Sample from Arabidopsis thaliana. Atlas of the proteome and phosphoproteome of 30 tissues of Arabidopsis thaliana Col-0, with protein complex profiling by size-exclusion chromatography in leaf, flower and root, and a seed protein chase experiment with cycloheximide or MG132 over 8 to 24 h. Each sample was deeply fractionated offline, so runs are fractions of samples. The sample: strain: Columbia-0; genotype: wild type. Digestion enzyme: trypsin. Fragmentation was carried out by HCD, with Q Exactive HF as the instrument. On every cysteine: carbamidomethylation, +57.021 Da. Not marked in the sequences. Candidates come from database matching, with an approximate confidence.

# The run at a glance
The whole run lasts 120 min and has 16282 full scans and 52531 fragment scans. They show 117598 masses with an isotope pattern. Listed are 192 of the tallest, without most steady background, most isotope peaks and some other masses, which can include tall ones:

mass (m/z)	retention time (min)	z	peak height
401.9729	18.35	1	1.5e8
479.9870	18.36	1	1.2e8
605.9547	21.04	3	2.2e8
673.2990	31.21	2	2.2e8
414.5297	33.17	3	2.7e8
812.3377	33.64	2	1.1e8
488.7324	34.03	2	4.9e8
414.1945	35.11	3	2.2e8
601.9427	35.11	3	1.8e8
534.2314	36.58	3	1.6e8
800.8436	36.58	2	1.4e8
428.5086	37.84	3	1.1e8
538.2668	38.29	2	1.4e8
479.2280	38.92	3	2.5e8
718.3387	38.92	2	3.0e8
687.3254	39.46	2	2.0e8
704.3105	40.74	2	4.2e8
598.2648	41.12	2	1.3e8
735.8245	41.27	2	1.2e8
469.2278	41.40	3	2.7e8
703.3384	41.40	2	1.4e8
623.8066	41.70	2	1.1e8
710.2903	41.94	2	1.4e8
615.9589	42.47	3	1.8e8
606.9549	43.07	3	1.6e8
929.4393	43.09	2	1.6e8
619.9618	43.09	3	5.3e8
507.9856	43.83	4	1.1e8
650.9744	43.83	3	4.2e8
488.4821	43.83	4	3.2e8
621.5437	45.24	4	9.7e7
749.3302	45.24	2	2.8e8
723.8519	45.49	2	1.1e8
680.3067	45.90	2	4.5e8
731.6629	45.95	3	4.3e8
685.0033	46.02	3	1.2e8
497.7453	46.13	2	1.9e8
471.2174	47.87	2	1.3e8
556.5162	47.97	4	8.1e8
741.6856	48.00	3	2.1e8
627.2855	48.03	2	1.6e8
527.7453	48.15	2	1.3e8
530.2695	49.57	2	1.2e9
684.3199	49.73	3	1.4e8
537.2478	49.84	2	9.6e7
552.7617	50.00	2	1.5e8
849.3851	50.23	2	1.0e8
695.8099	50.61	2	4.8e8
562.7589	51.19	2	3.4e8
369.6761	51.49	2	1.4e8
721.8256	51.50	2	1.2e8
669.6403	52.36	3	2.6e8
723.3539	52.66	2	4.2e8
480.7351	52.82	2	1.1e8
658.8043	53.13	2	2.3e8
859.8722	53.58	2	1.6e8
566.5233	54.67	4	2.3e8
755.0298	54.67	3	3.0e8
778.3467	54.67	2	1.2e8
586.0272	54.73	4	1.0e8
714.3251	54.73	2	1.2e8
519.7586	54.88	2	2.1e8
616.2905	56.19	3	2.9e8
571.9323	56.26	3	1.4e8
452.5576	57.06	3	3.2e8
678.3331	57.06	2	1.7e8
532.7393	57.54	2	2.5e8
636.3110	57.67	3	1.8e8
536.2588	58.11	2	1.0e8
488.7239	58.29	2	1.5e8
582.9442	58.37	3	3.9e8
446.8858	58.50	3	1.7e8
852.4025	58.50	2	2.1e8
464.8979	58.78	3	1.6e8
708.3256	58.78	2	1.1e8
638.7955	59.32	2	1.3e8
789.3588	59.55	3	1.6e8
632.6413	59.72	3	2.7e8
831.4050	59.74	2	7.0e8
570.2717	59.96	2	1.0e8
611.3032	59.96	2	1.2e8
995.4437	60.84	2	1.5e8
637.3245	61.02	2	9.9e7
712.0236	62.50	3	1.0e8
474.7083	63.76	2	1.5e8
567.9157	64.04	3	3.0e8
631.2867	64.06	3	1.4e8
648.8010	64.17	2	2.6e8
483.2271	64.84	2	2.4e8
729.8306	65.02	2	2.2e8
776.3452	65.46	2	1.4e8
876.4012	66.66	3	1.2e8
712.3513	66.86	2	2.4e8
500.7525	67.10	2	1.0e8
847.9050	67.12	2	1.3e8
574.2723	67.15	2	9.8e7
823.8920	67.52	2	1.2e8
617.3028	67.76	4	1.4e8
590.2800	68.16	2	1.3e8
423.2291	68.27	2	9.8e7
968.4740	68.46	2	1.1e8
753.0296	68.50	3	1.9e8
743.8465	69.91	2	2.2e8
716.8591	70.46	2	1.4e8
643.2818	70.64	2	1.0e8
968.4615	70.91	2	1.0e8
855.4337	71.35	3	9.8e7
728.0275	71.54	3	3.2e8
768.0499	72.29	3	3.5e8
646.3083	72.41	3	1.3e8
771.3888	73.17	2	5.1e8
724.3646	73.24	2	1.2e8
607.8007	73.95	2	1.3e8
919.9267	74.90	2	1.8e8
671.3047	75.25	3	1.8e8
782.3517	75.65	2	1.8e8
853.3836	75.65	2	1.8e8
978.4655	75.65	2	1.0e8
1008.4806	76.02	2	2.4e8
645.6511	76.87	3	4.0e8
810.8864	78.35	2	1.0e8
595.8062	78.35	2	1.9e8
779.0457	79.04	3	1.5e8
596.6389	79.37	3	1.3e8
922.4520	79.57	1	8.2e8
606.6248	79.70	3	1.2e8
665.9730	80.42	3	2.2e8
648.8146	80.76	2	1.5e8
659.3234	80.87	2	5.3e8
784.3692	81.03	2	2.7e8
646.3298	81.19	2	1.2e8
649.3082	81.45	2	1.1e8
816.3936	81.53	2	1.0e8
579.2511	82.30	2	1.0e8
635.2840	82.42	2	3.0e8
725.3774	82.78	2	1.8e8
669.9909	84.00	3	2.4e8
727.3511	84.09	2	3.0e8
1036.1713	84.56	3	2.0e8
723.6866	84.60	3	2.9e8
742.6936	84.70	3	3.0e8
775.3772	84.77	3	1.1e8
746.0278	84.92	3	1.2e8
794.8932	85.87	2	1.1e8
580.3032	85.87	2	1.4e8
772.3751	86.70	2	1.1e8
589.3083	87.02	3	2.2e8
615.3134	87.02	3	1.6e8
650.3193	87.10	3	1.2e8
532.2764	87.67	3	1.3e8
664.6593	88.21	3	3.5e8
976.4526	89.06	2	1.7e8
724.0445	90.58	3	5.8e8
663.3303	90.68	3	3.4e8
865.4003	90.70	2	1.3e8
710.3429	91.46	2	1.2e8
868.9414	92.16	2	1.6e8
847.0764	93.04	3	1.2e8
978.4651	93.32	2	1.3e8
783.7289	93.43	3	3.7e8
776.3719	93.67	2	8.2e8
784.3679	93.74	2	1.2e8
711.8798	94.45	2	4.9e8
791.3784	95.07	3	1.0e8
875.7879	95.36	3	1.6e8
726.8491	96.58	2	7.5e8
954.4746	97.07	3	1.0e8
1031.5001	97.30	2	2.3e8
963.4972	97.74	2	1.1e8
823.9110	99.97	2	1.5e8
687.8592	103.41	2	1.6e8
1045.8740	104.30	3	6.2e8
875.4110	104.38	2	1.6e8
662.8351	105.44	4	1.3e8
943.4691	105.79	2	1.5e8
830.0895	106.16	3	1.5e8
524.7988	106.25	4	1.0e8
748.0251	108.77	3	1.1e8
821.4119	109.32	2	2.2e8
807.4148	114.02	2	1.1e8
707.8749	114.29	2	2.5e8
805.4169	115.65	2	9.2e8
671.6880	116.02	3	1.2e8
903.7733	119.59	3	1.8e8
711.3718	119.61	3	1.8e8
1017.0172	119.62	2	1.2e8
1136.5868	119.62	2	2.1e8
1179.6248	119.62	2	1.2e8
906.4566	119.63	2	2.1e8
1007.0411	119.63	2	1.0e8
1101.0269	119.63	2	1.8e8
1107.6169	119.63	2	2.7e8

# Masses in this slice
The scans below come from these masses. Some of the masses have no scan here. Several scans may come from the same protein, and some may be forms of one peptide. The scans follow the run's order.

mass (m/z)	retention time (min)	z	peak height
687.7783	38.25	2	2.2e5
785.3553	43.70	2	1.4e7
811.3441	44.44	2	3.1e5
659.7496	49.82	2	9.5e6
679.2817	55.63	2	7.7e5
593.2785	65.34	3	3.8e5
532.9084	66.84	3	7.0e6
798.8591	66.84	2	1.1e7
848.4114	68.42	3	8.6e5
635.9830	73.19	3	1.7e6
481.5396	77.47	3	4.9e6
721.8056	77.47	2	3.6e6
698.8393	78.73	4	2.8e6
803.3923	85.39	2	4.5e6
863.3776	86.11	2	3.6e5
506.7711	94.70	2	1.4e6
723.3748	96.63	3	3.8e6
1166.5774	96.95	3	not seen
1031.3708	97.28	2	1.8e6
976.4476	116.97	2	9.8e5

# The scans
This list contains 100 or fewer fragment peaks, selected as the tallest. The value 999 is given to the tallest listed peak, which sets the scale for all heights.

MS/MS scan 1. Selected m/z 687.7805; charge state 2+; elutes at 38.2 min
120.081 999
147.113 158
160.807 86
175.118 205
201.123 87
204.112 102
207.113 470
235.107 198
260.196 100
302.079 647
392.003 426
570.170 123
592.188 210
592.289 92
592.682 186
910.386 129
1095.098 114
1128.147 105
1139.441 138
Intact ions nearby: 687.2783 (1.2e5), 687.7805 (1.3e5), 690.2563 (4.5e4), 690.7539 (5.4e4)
Fragment annotation:
* 147.113 = y(1) +K
* 260.196 = y(2) +L
* 910.386 = y(8)
* 1139.441 = y(11) +GGD
* 235.107 = b(2) +FS
* 207.113 = a(2)
* 120.081 = Imm-F
Leading candidate: FSGGDSDAM[Oxidation]DDLK with an M+1 precursor
Estimated probability: 0.85
Close rivals: another sequence or form 0.15

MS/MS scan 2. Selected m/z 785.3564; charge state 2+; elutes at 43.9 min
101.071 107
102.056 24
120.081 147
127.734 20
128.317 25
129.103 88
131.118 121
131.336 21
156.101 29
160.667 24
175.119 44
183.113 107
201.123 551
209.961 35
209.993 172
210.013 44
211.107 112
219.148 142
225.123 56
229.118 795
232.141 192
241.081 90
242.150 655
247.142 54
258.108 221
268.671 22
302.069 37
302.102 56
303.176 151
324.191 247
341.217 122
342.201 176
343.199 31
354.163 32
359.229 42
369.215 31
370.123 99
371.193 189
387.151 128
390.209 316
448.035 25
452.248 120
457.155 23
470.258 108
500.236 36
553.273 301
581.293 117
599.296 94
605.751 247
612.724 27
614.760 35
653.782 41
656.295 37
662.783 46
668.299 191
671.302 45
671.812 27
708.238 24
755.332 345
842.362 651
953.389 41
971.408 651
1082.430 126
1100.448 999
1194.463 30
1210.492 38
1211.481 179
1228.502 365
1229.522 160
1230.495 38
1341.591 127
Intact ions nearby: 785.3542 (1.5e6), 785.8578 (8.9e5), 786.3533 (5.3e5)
Fragment annotation:
* 175.119 = y(1) +R
* 232.141 = y(2) +G
* 303.176 = y(3) +A
* 390.209 = y(4) +S
* 553.273 = y(5) +Y
* 668.299 = y(6) +D
* 755.332 = y(7) +S
* 842.362 = y(8) +S
* 971.408 = y(9) +E
* 1100.448 = y(10) +E
* 1228.502 = y(11) +Q
* 614.760 = y(11)++
* 1341.591 = y(12) +L
* 671.302 = y(12)++
* 229.118 = b(2) +EV
* 342.201 = b(3) +L
* 470.258 = b(4) +Q
* 599.296 = b(5) +E
* 953.389 = y(9)-H2O
* 1082.430 = y(10)-H2O
* 1210.492 = y(11)-H2O
* 1211.481 = y(11)-NH3
* 605.751 = y(11)-H2O++
* 662.783 = y(12)-NH3++
* 211.107 = b(2)-H2O
* 324.191 = b(3)-H2O
* 452.248 = b(4)-H2O
* 581.293 = b(5)-H2O
* 102.056 = a(1)
* 201.123 = a(2)
* 242.150 = int(LQ)
* 258.108 = int(QE)
* 341.217 = int(VLQ)
* 371.193 = int(LQE)
* 387.151 = int(QEE)
* 500.236 = int(LQEE)
* 101.071 = Imm-Q
Leading candidate: EVLQEESSDYSAGR
Estimated probability: 0.99

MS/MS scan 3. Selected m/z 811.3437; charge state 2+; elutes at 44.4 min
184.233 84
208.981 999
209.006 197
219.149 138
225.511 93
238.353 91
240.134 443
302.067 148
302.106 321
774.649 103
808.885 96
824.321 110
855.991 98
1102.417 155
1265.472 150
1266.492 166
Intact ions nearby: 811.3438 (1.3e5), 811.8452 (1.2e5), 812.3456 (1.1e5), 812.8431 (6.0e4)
Fragment annotation:
* 824.321 = y(7)
* 1102.417 = y(9) +YD
* 1265.472 = y(10) +Y
* 240.134 = b(3)-H2O
Leading candidate: GTVVYYDGQM[Oxidation]N[Deamidated]DSR
Estimated probability: 0.45
Close rivals: GTVVYYDGQ[Deamidated]M[Oxidation]NDSR 0.10; another sequence or form 0.45
Positional isomers that this scan does not fully resolve.

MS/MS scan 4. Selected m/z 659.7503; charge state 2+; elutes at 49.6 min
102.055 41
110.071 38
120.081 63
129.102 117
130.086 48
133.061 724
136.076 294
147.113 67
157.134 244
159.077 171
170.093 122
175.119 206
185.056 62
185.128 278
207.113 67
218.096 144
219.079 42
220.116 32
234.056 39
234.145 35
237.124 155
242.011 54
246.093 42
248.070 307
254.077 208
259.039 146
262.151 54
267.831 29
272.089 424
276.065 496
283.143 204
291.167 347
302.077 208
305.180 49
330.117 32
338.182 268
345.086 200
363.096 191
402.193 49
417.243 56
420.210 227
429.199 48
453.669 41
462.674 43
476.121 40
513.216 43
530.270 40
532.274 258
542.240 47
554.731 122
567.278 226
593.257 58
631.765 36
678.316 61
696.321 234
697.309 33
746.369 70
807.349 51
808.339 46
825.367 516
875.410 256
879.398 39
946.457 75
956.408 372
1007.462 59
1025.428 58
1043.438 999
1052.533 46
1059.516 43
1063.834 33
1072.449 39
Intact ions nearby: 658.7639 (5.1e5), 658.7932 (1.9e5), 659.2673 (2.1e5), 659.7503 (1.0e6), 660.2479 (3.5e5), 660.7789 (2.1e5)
Fragment annotation:
* 147.113 = y(1) +K
* 234.145 = y(2) +S
* 291.167 = y(3) +G
* 420.210 = y(4) +E
* 567.278 = y(5) +F
* 696.321 = y(6) +E
* 825.367 = y(7) +E
* 956.408 = y(8) +M
* 1043.438 = y(9) +S
* 276.065 = b(2) +DC
* 363.096 = b(3) +S
* 129.102 = y(1)-H2O
* 130.086 = y(1)-NH3
* 678.316 = y(6)-H2O
* 807.349 = y(7)-H2O
* 808.339 = y(7)-NH3
* 1025.428 = y(9)-H2O
* 513.216 = y(9)-H2O++
* 345.086 = b(3)-H2O
* 248.070 = a(2)
* 219.079 = int(SM)
* 102.055 = Imm-E
* 120.081 = Imm-F
Leading candidate: DCSMEEFEGSK
Estimated probability: 0.99

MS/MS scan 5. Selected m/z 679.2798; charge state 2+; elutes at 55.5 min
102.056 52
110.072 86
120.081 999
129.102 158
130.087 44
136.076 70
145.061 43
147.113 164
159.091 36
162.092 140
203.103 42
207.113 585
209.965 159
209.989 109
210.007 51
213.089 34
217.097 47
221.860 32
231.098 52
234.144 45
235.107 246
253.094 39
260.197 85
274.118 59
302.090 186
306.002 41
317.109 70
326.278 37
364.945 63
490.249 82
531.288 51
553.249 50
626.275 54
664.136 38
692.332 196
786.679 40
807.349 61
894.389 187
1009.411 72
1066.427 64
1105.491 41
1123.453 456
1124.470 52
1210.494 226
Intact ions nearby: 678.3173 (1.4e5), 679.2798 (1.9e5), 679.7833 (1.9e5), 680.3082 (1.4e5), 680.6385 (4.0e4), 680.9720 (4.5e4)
Fragment annotation:
* 147.113 = y(1) +K
* 260.197 = y(2) +L
* 490.249 = y(4) +DD
* 692.332 = y(6) +AM
* 807.349 = y(7) +D
* 894.389 = y(8) +S
* 1009.411 = y(9) +D
* 1066.427 = y(10) +G
* 1123.453 = y(11) +G
* 1210.494 = y(12) +S
* 235.107 = b(2) +FS
* 129.102 = y(1)-H2O
* 130.087 = y(1)-NH3
* 217.097 = b(2)-H2O
* 274.118 = b(3)-H2O
* 207.113 = a(2)
* 145.061 = int(SG)
* 317.109 = int(SGGD)
* 120.081 = Imm-F
Leading candidate: FSGGDSDAMDDLK
Estimated probability: 0.99

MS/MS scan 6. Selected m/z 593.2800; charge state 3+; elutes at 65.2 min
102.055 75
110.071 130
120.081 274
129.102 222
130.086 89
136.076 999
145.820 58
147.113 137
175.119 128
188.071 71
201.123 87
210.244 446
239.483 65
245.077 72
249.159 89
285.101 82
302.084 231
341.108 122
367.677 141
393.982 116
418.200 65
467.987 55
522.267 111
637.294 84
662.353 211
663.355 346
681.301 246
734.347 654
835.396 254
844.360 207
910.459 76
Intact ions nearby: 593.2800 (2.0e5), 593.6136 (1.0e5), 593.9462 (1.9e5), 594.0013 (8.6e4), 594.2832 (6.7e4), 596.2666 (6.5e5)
Fragment annotation:
* 175.119 = y(1) +R
* 522.267 = y(4) +AFE
* 637.294 = y(5) +D
* 734.347 = y(6) +P
* 367.677 = y(6)++
* 835.396 = y(7) +T
* 418.200 = y(7)++
* 285.101 = b(2) +HM[Oxidation]
* 681.301 = b(6)
* 844.360 = b(7) +Y
* 201.123 = int(VT)
* 102.055 = Imm-E
* 110.071 = Imm-H
* 120.081 = Imm-F
* 136.076 = Imm-Y
Leading candidate: HM[Oxidation]PVAEYVTPDAFER
Estimated probability: 0.99

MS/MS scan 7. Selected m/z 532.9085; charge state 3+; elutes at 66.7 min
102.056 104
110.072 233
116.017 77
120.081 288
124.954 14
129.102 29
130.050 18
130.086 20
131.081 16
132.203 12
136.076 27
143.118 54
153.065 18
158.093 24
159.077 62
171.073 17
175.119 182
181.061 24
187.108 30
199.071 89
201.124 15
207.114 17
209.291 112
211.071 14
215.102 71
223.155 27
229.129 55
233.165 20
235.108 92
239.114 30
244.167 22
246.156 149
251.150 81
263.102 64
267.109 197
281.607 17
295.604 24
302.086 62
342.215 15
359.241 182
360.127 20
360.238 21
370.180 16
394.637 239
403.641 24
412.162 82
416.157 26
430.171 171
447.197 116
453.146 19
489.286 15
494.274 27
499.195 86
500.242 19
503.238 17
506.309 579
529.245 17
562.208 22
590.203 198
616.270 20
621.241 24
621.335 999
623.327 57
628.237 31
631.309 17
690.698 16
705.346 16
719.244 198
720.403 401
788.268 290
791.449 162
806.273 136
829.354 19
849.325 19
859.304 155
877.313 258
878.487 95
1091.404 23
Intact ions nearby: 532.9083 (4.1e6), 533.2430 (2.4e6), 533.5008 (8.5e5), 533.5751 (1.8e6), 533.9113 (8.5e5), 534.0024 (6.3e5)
Fragment annotation:
* 175.119 = y(1) +R
* 246.156 = y(2) +A
* 359.241 = y(3) +I
* 506.309 = y(4) +F
* 621.335 = y(5) +D
* 720.403 = y(6) +V
* 791.449 = y(7) +A
* 267.109 = b(2) +HE
* 430.171 = b(3) +Y
* 590.203 = b(4) +C
* 295.604 = b(4)++
* 719.244 = b(5) +E
* 360.127 = b(5)++
* 806.273 = b(6) +S
* 403.641 = b(6)++
* 877.313 = b(7) +A
* 1091.404 = b(9) +VD
* 158.093 = y(1)-NH3
* 229.129 = y(2)-NH3
* 342.215 = y(3)-NH3
* 489.286 = y(4)-NH3
* 412.162 = b(3)-H2O
* 788.268 = b(6)-H2O
* 394.637 = b(6)-H2O++
* 859.304 = b(7)-H2O
* 239.114 = a(2)
* 562.208 = a(4)
* 131.081 = int(SA-CO)
* 159.077 = int(SA)
* 187.108 = int(VD-CO)
* 215.102 = int(VD)
* 235.108 = int(DF-CO)
* 263.102 = int(DF)
* 453.146 = int(EYC)
* 102.056 = Imm-E
* 110.072 = Imm-H
* 120.081 = Imm-F
* 136.076 = Imm-Y
Leading candidate: HEYCESAVDFIAR
Estimated probability: 0.99

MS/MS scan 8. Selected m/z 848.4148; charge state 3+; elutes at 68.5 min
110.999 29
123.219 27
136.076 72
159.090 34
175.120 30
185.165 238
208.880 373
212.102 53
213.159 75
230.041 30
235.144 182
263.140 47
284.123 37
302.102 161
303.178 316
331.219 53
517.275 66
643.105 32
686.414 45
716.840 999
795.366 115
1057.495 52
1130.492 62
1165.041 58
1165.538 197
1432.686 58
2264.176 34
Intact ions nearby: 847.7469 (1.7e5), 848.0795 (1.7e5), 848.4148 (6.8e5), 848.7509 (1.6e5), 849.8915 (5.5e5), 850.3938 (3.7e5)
Fragment annotation: no assignments
Leading candidate: unidentified

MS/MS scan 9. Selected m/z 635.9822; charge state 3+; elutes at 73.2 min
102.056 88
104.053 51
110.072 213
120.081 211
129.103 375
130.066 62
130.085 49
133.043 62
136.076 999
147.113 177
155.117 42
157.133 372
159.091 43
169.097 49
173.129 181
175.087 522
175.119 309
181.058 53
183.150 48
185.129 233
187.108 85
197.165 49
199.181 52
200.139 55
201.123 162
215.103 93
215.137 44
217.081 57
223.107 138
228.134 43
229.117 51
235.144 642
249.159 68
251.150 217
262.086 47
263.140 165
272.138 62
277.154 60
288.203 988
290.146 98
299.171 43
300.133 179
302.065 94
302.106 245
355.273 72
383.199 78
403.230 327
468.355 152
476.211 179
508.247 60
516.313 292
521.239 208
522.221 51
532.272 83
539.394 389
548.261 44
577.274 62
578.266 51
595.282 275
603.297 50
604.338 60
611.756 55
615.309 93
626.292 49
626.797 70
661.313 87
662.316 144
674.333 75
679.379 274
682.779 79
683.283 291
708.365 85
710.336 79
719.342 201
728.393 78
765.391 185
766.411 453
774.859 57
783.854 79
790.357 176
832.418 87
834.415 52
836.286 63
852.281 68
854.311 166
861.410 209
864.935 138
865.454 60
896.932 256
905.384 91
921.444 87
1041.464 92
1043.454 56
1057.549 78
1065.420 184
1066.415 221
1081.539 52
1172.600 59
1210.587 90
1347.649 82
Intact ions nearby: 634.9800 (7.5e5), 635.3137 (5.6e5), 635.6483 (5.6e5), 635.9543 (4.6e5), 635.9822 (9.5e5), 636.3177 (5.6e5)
Fragment annotation:
* 175.119 = y(1) +R
* 288.203 = y(2) +L
* 403.230 = y(3) +D
* 516.313 = y(4) +L
* 679.379 = y(5) +Y
* 766.411 = y(6) +S
* 1081.539 = y(9) +TDV
* 1210.587 = y(10) +E
* 1347.649 = y(11) +H
* 674.333 = y(11)++
* 861.410 = y(14)++ +NM[Oxidation]L
* 896.932 = y(15)++ +A
* 185.129 = b(2) +IA
* 299.171 = b(3) +N
* 1041.464 = b(9)
* 521.239 = b(9)++
* 532.272 = y(9)-H2O++
* 864.935 = y(15)-CH4SO++
* 157.133 = a(2)
* 102.056 = Imm-E
* 104.053 = Imm-M
* 110.072 = Imm-H
* 136.076 = Imm-Y
Leading candidate: IANM[Oxidation]LHETDVSYLDLR
Estimated probability: 0.99

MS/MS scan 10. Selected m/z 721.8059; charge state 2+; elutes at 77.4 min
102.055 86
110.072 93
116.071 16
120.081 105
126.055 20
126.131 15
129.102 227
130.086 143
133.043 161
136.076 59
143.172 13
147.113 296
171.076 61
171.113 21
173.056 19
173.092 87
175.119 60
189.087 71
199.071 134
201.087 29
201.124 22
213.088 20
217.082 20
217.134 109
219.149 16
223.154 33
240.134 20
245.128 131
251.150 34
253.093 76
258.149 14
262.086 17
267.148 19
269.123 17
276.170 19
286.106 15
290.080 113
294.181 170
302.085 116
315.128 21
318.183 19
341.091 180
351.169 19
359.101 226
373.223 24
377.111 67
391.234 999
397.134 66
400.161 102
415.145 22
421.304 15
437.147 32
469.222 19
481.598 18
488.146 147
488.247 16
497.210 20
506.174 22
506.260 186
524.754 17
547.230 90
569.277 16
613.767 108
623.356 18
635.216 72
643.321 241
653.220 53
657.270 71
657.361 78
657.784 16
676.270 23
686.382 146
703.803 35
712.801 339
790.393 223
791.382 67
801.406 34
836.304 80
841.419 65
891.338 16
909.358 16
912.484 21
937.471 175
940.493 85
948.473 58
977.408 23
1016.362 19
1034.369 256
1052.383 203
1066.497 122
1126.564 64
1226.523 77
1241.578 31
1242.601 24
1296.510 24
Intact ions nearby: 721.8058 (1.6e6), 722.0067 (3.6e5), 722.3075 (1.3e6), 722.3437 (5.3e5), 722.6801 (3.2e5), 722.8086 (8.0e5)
Fragment annotation:
* 147.113 = y(1) +K
* 294.181 = y(2) +F
* 391.234 = y(3) +P
* 506.260 = y(4) +D
* 643.321 = y(5) +H
* 790.393 = y(6) +F
* 937.471 = y(7) +F
* 1066.497 = y(8) +E
* 1226.523 = y(9) +C
* 613.767 = y(9)++
* 217.082 = b(2) +ES
* 377.111 = b(3) +C
* 653.220 = b(5) +EF
* 1052.383 = b(8) +FHD
* 1296.510 = b(10) +PF
* 129.102 = y(1)-H2O
* 130.086 = y(1)-NH3
* 276.170 = y(2)-H2O
* 373.223 = y(3)-H2O
* 488.247 = y(4)-H2O
* 524.754 = y(8)-H2O++
* 199.071 = b(2)-H2O
* 359.101 = b(3)-H2O
* 488.146 = b(4)-H2O
* 635.216 = b(5)-H2O
* 1034.369 = b(8)-H2O
* 102.055 = a(1)
* 189.087 = a(2)
* 712.801 = parent-H2O++
* 213.088 = int(DP)
* 217.134 = int(PF-CO)
* 245.128 = int(PF)
* 253.093 = int(HD)
* 262.086 = int(CE-CO)
* 290.080 = int(CE)
* 400.161 = int(FHD)
* 437.147 = int(CEF)
* 547.230 = int(FFHD)
* 110.072 = Imm-H
* 120.081 = Imm-F
* 133.043 = Imm-C(cam)
Leading candidate: ESCEFFHDPFK
Estimated probability: 0.99

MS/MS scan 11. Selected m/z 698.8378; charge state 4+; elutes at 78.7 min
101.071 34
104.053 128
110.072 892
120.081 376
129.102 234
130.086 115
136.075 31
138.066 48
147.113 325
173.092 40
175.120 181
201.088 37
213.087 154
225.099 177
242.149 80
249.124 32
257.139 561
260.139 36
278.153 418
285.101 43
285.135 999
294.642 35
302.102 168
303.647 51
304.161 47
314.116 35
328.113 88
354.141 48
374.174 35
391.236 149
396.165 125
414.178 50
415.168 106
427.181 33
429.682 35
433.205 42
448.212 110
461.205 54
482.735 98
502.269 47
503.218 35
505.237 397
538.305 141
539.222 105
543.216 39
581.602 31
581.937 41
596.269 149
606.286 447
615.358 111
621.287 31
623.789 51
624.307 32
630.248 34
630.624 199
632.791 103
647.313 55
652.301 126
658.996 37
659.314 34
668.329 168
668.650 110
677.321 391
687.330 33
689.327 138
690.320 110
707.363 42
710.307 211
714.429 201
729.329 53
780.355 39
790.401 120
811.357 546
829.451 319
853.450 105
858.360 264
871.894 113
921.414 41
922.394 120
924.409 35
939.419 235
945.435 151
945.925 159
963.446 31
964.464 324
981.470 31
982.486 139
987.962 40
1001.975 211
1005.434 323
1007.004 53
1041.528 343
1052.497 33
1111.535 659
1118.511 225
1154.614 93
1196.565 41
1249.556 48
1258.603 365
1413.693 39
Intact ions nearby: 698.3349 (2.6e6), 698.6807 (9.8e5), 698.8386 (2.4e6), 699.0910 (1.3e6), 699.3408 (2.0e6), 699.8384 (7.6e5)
Fragment annotation:
* 175.120 = y(1) +R
* 448.212 = y(4) +SAD
* 505.237 = y(5) +G
* 606.286 = y(6) +T
* 303.647 = y(6)++
* 677.321 = y(7) +A
* 790.401 = y(8) +L
* 1413.693 = y(13)
* 707.363 = y(13)++
* 1007.004 = y(18)++
* 225.099 = b(2) +SH
* 354.141 = b(3) +E
* 539.222 = b(5) +GQ
* 652.301 = b(6) +I
* 780.355 = b(7) +Q
* 690.320 = b(12)++
* 871.894 = b(15)++ +PHE
* 581.602 = b(15)+++
* 945.435 = b(16)++ +F
* 630.624 = b(16)+++
* 1001.975 = b(17)++ +L
* 668.329 = b(17)+++
* 294.642 = y(6)-H2O++
* 659.314 = y(7)-H2O
* 963.446 = b(9)-NH3
* 624.307 = a(6)
* 101.071 = Imm-Q
* 110.072 = Imm-H
* 120.081 = Imm-F
* 581.937 = b(15)+++ isotope
Leading candidate: SHEGQIQSLDFHPHEFLLATGSADR
Estimated probability: 0.99
Probable co-eluting peptide: HFEESVEFLMK (2+), giving y(1) 147.113, y(2) 278.153, b(2) 285.135, y(3) 391.236, b(3) 414.178, y(4) 538.305, b(5) 630.248, y(7) 853.450, b(7) 858.360, y(8) 982.486, b(8) 1005.434, y(9) 1111.535, b(9) 1118.511, b(10) 1249.556, y(10) 1258.603

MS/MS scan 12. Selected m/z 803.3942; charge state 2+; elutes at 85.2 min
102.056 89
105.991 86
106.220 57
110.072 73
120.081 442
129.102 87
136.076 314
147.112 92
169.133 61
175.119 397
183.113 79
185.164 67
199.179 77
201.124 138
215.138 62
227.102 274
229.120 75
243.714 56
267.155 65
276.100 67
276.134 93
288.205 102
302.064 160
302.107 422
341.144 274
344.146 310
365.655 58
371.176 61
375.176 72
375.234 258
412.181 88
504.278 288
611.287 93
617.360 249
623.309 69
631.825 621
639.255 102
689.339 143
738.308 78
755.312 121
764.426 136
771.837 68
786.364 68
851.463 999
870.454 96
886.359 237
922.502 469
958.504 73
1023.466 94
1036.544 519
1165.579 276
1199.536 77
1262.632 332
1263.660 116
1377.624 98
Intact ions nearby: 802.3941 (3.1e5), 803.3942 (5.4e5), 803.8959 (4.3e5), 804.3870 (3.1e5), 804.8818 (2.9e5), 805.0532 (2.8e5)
Fragment annotation:
* 175.119 = y(1) +R
* 288.205 = y(2) +I
* 375.234 = y(3) +S
* 504.278 = y(4) +E
* 617.360 = y(5) +L
* 764.426 = y(6) +F
* 851.463 = y(7) +S
* 922.502 = y(8) +A
* 1036.544 = y(9) +N
* 1165.579 = y(10) +E
* 1262.632 = y(11) +P
* 631.825 = y(11)++
* 689.339 = y(12)++ +D
* 229.120 = b(2) +LD
* 344.146 = b(3) +D
* 755.312 = b(7)
* 623.309 = y(11)-NH3++
* 738.308 = b(7)-NH3
* 201.124 = a(2)
* 227.102 = int(PE)
* 341.144 = int(PEN)
* 412.181 = int(PENA)
* 102.056 = Imm-E
* 120.081 = Imm-F
Leading candidate: LDDPENASFLESIR
Estimated probability: 0.99

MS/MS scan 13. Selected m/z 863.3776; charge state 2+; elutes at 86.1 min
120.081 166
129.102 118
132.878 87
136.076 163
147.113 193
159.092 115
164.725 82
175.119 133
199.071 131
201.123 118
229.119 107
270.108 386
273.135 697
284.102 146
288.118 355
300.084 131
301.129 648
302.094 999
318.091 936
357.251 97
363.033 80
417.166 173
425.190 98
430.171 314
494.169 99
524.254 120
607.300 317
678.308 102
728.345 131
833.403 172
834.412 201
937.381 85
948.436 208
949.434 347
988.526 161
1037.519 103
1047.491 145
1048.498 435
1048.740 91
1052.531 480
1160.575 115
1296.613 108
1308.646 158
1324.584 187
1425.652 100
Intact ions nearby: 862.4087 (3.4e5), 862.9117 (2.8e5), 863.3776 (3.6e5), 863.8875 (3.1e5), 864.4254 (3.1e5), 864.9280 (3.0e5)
Fragment annotation:
* 147.113 = y(1) +K
* 425.190 = y(3) +M[Oxidation]M
* 524.254 = y(4) +V
* 728.345 = y(6) +GF
* 1052.531 = y(9) +PNI
* 1296.613 = y(11) +ED
* 1425.652 = y(12) +E
* 301.129 = b(2) +NW
* 430.171 = b(3) +E
* 129.102 = y(1)-H2O
* 988.526 = y(9)-CH4SO
* 284.102 = b(2)-NH3
* 273.135 = a(2)
* 120.081 = Imm-F
* 159.092 = Imm-W
Leading candidate: NWEEDPNIGFVM[Oxidation]MK
Estimated probability: 0.50
Close rivals: NWEEDPNIGFVMM[Oxidation]K 0.40
Positional isomers that this scan does not fully resolve.

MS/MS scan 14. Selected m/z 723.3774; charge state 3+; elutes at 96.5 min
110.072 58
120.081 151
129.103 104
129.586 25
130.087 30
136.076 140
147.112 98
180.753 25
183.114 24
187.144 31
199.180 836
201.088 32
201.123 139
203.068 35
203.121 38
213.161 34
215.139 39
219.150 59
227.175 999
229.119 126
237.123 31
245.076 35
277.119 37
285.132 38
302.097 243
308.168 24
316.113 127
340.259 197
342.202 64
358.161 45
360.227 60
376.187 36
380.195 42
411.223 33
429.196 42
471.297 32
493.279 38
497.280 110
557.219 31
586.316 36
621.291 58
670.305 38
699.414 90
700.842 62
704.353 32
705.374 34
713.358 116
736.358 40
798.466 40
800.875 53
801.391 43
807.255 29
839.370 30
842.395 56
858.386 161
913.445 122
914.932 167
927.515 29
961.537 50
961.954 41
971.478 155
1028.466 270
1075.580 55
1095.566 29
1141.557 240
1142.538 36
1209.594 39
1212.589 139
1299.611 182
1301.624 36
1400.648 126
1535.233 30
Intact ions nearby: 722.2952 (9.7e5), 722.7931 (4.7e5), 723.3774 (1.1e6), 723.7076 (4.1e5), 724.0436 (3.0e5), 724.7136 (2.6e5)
Fragment annotation:
* 147.112 = y(1) +K
* 360.227 = y(3) +NV
* 497.280 = y(4) +H
* 713.358 = y(6) +SE
* 842.395 = y(7) +E
* 913.445 = y(8) +A
* 1028.466 = y(9) +D
* 1141.557 = y(10) +L
* 1212.589 = y(11) +A
* 1299.611 = y(12) +S
* 1400.648 = y(13) +T
* 700.842 = y(13)++
* 736.358 = y(14)++ +A
* 800.875 = y(15)++ +E
* 858.386 = y(16)++ +D
* 914.932 = y(17)++ +L
* 971.478 = y(18)++ +I
* 227.175 = b(2) +IL
* 340.259 = b(3) +I
* 961.954 = b(18)++
* 129.103 = y(1)-H2O
* 130.087 = y(1)-NH3
* 199.180 = a(2)
* 201.088 = int(EA)
* 201.123 = int(LD-CO)
* 229.119 = int(LD)
* 245.076 = int(DE)
* 316.113 = int(DEA)
* 342.202 = int(ILD)
* 358.161 = int(LDE)
* 429.196 = int(LDEA)
* 110.072 = Imm-H
Leading candidate: ILILDEATSALDAESEHNVK
Estimated probability: 0.99

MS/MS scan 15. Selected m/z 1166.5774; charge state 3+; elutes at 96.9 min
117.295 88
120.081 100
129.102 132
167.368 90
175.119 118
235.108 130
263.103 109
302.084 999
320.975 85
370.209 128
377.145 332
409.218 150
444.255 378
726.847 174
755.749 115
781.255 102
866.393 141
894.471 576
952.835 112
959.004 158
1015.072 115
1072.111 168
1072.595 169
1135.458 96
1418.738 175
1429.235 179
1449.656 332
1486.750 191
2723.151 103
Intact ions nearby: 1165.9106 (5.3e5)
Fragment annotation: no assignments
Leading candidate: no reliable match

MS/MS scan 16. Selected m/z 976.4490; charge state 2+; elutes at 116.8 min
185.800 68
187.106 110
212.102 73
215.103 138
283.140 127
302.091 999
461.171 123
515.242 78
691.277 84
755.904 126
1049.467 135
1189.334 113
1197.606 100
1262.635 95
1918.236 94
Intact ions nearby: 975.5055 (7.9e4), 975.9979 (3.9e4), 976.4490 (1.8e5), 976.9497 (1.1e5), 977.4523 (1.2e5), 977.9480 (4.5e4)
Fragment annotation:
* 1049.467 = y(8)
* 215.103 = b(2) +DV
* 461.171 = b(4) +MD
* 691.277 = b(6) +MV
* 187.106 = a(2)
Leading candidate: DVMDMVLVTQYFDTM[Oxidation]K
Estimated probability: 0.90

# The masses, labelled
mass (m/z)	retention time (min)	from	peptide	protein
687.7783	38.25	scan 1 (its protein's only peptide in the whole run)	FSGGDSDAM[Oxidation]DDLK with an M+1 precursor	Exocyst subunit Exo70 family protein (A0A7G2FNS0) (rests on one peptide)
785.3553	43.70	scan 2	EVLQEESSDYSAGR	TBL16
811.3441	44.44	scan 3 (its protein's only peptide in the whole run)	GTVVYYDGQM[Oxidation]N[Deamidated]DSR (only a guess)	SDP6, if the peptide is right (rests on one peptide)
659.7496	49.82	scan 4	DCSMEEFEGSK	TBL16
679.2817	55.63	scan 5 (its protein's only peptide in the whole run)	FSGGDSDAMDDLK	Exocyst subunit Exo70 family protein (A0A7G2FNS0) (rests on one peptide)
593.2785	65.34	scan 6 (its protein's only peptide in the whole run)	HM[Oxidation]PVAEYVTPDAFER	LIP1 (rests on one peptide)
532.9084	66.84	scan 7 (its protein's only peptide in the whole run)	HEYCESAVDFIAR	SDP6 (rests on one peptide)
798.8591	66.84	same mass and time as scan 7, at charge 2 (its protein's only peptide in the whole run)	HEYCESAVDFIAR	SDP6 (rests on one peptide)
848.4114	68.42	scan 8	unassigned	-
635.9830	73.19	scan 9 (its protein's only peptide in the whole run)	IANM[Oxidation]LHETDVSYLDLR	SCC2 (rests on one peptide)
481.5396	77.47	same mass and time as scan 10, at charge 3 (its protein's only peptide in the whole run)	ESCEFFHDPFK	WHY1 (or a close relative) (rests on one peptide)
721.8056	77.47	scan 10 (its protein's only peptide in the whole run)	ESCEFFHDPFK	WHY1 (or a close relative) (rests on one peptide)
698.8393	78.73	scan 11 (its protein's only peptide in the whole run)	SHEGQIQSLDFHPHEFLLATGSADR	KTN80.4 (rests on one peptide)
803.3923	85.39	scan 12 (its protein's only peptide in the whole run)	LDDPENASFLESIR	PUX4 (rests on one peptide)
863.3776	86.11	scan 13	NWEEDPNIGFVM[Oxidation]MK (site uncertain)	At3g60510
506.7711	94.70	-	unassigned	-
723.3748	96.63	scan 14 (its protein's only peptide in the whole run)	ILILDEATSALDAESEHNVK	hypothetical protein (A0A7G2E802) (rests on one peptide)
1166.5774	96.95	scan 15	unassigned	-
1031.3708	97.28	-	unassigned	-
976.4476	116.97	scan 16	DVMDMVLVTQYFDTM[Oxidation]K	HIR1

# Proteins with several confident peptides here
- Scans 2 and 4: 2 peptides of Protein trichome birefringence-like 16 (TBL16, F4K5L5). These scans cover residues 262-272 and 480-493 of its 551 residues.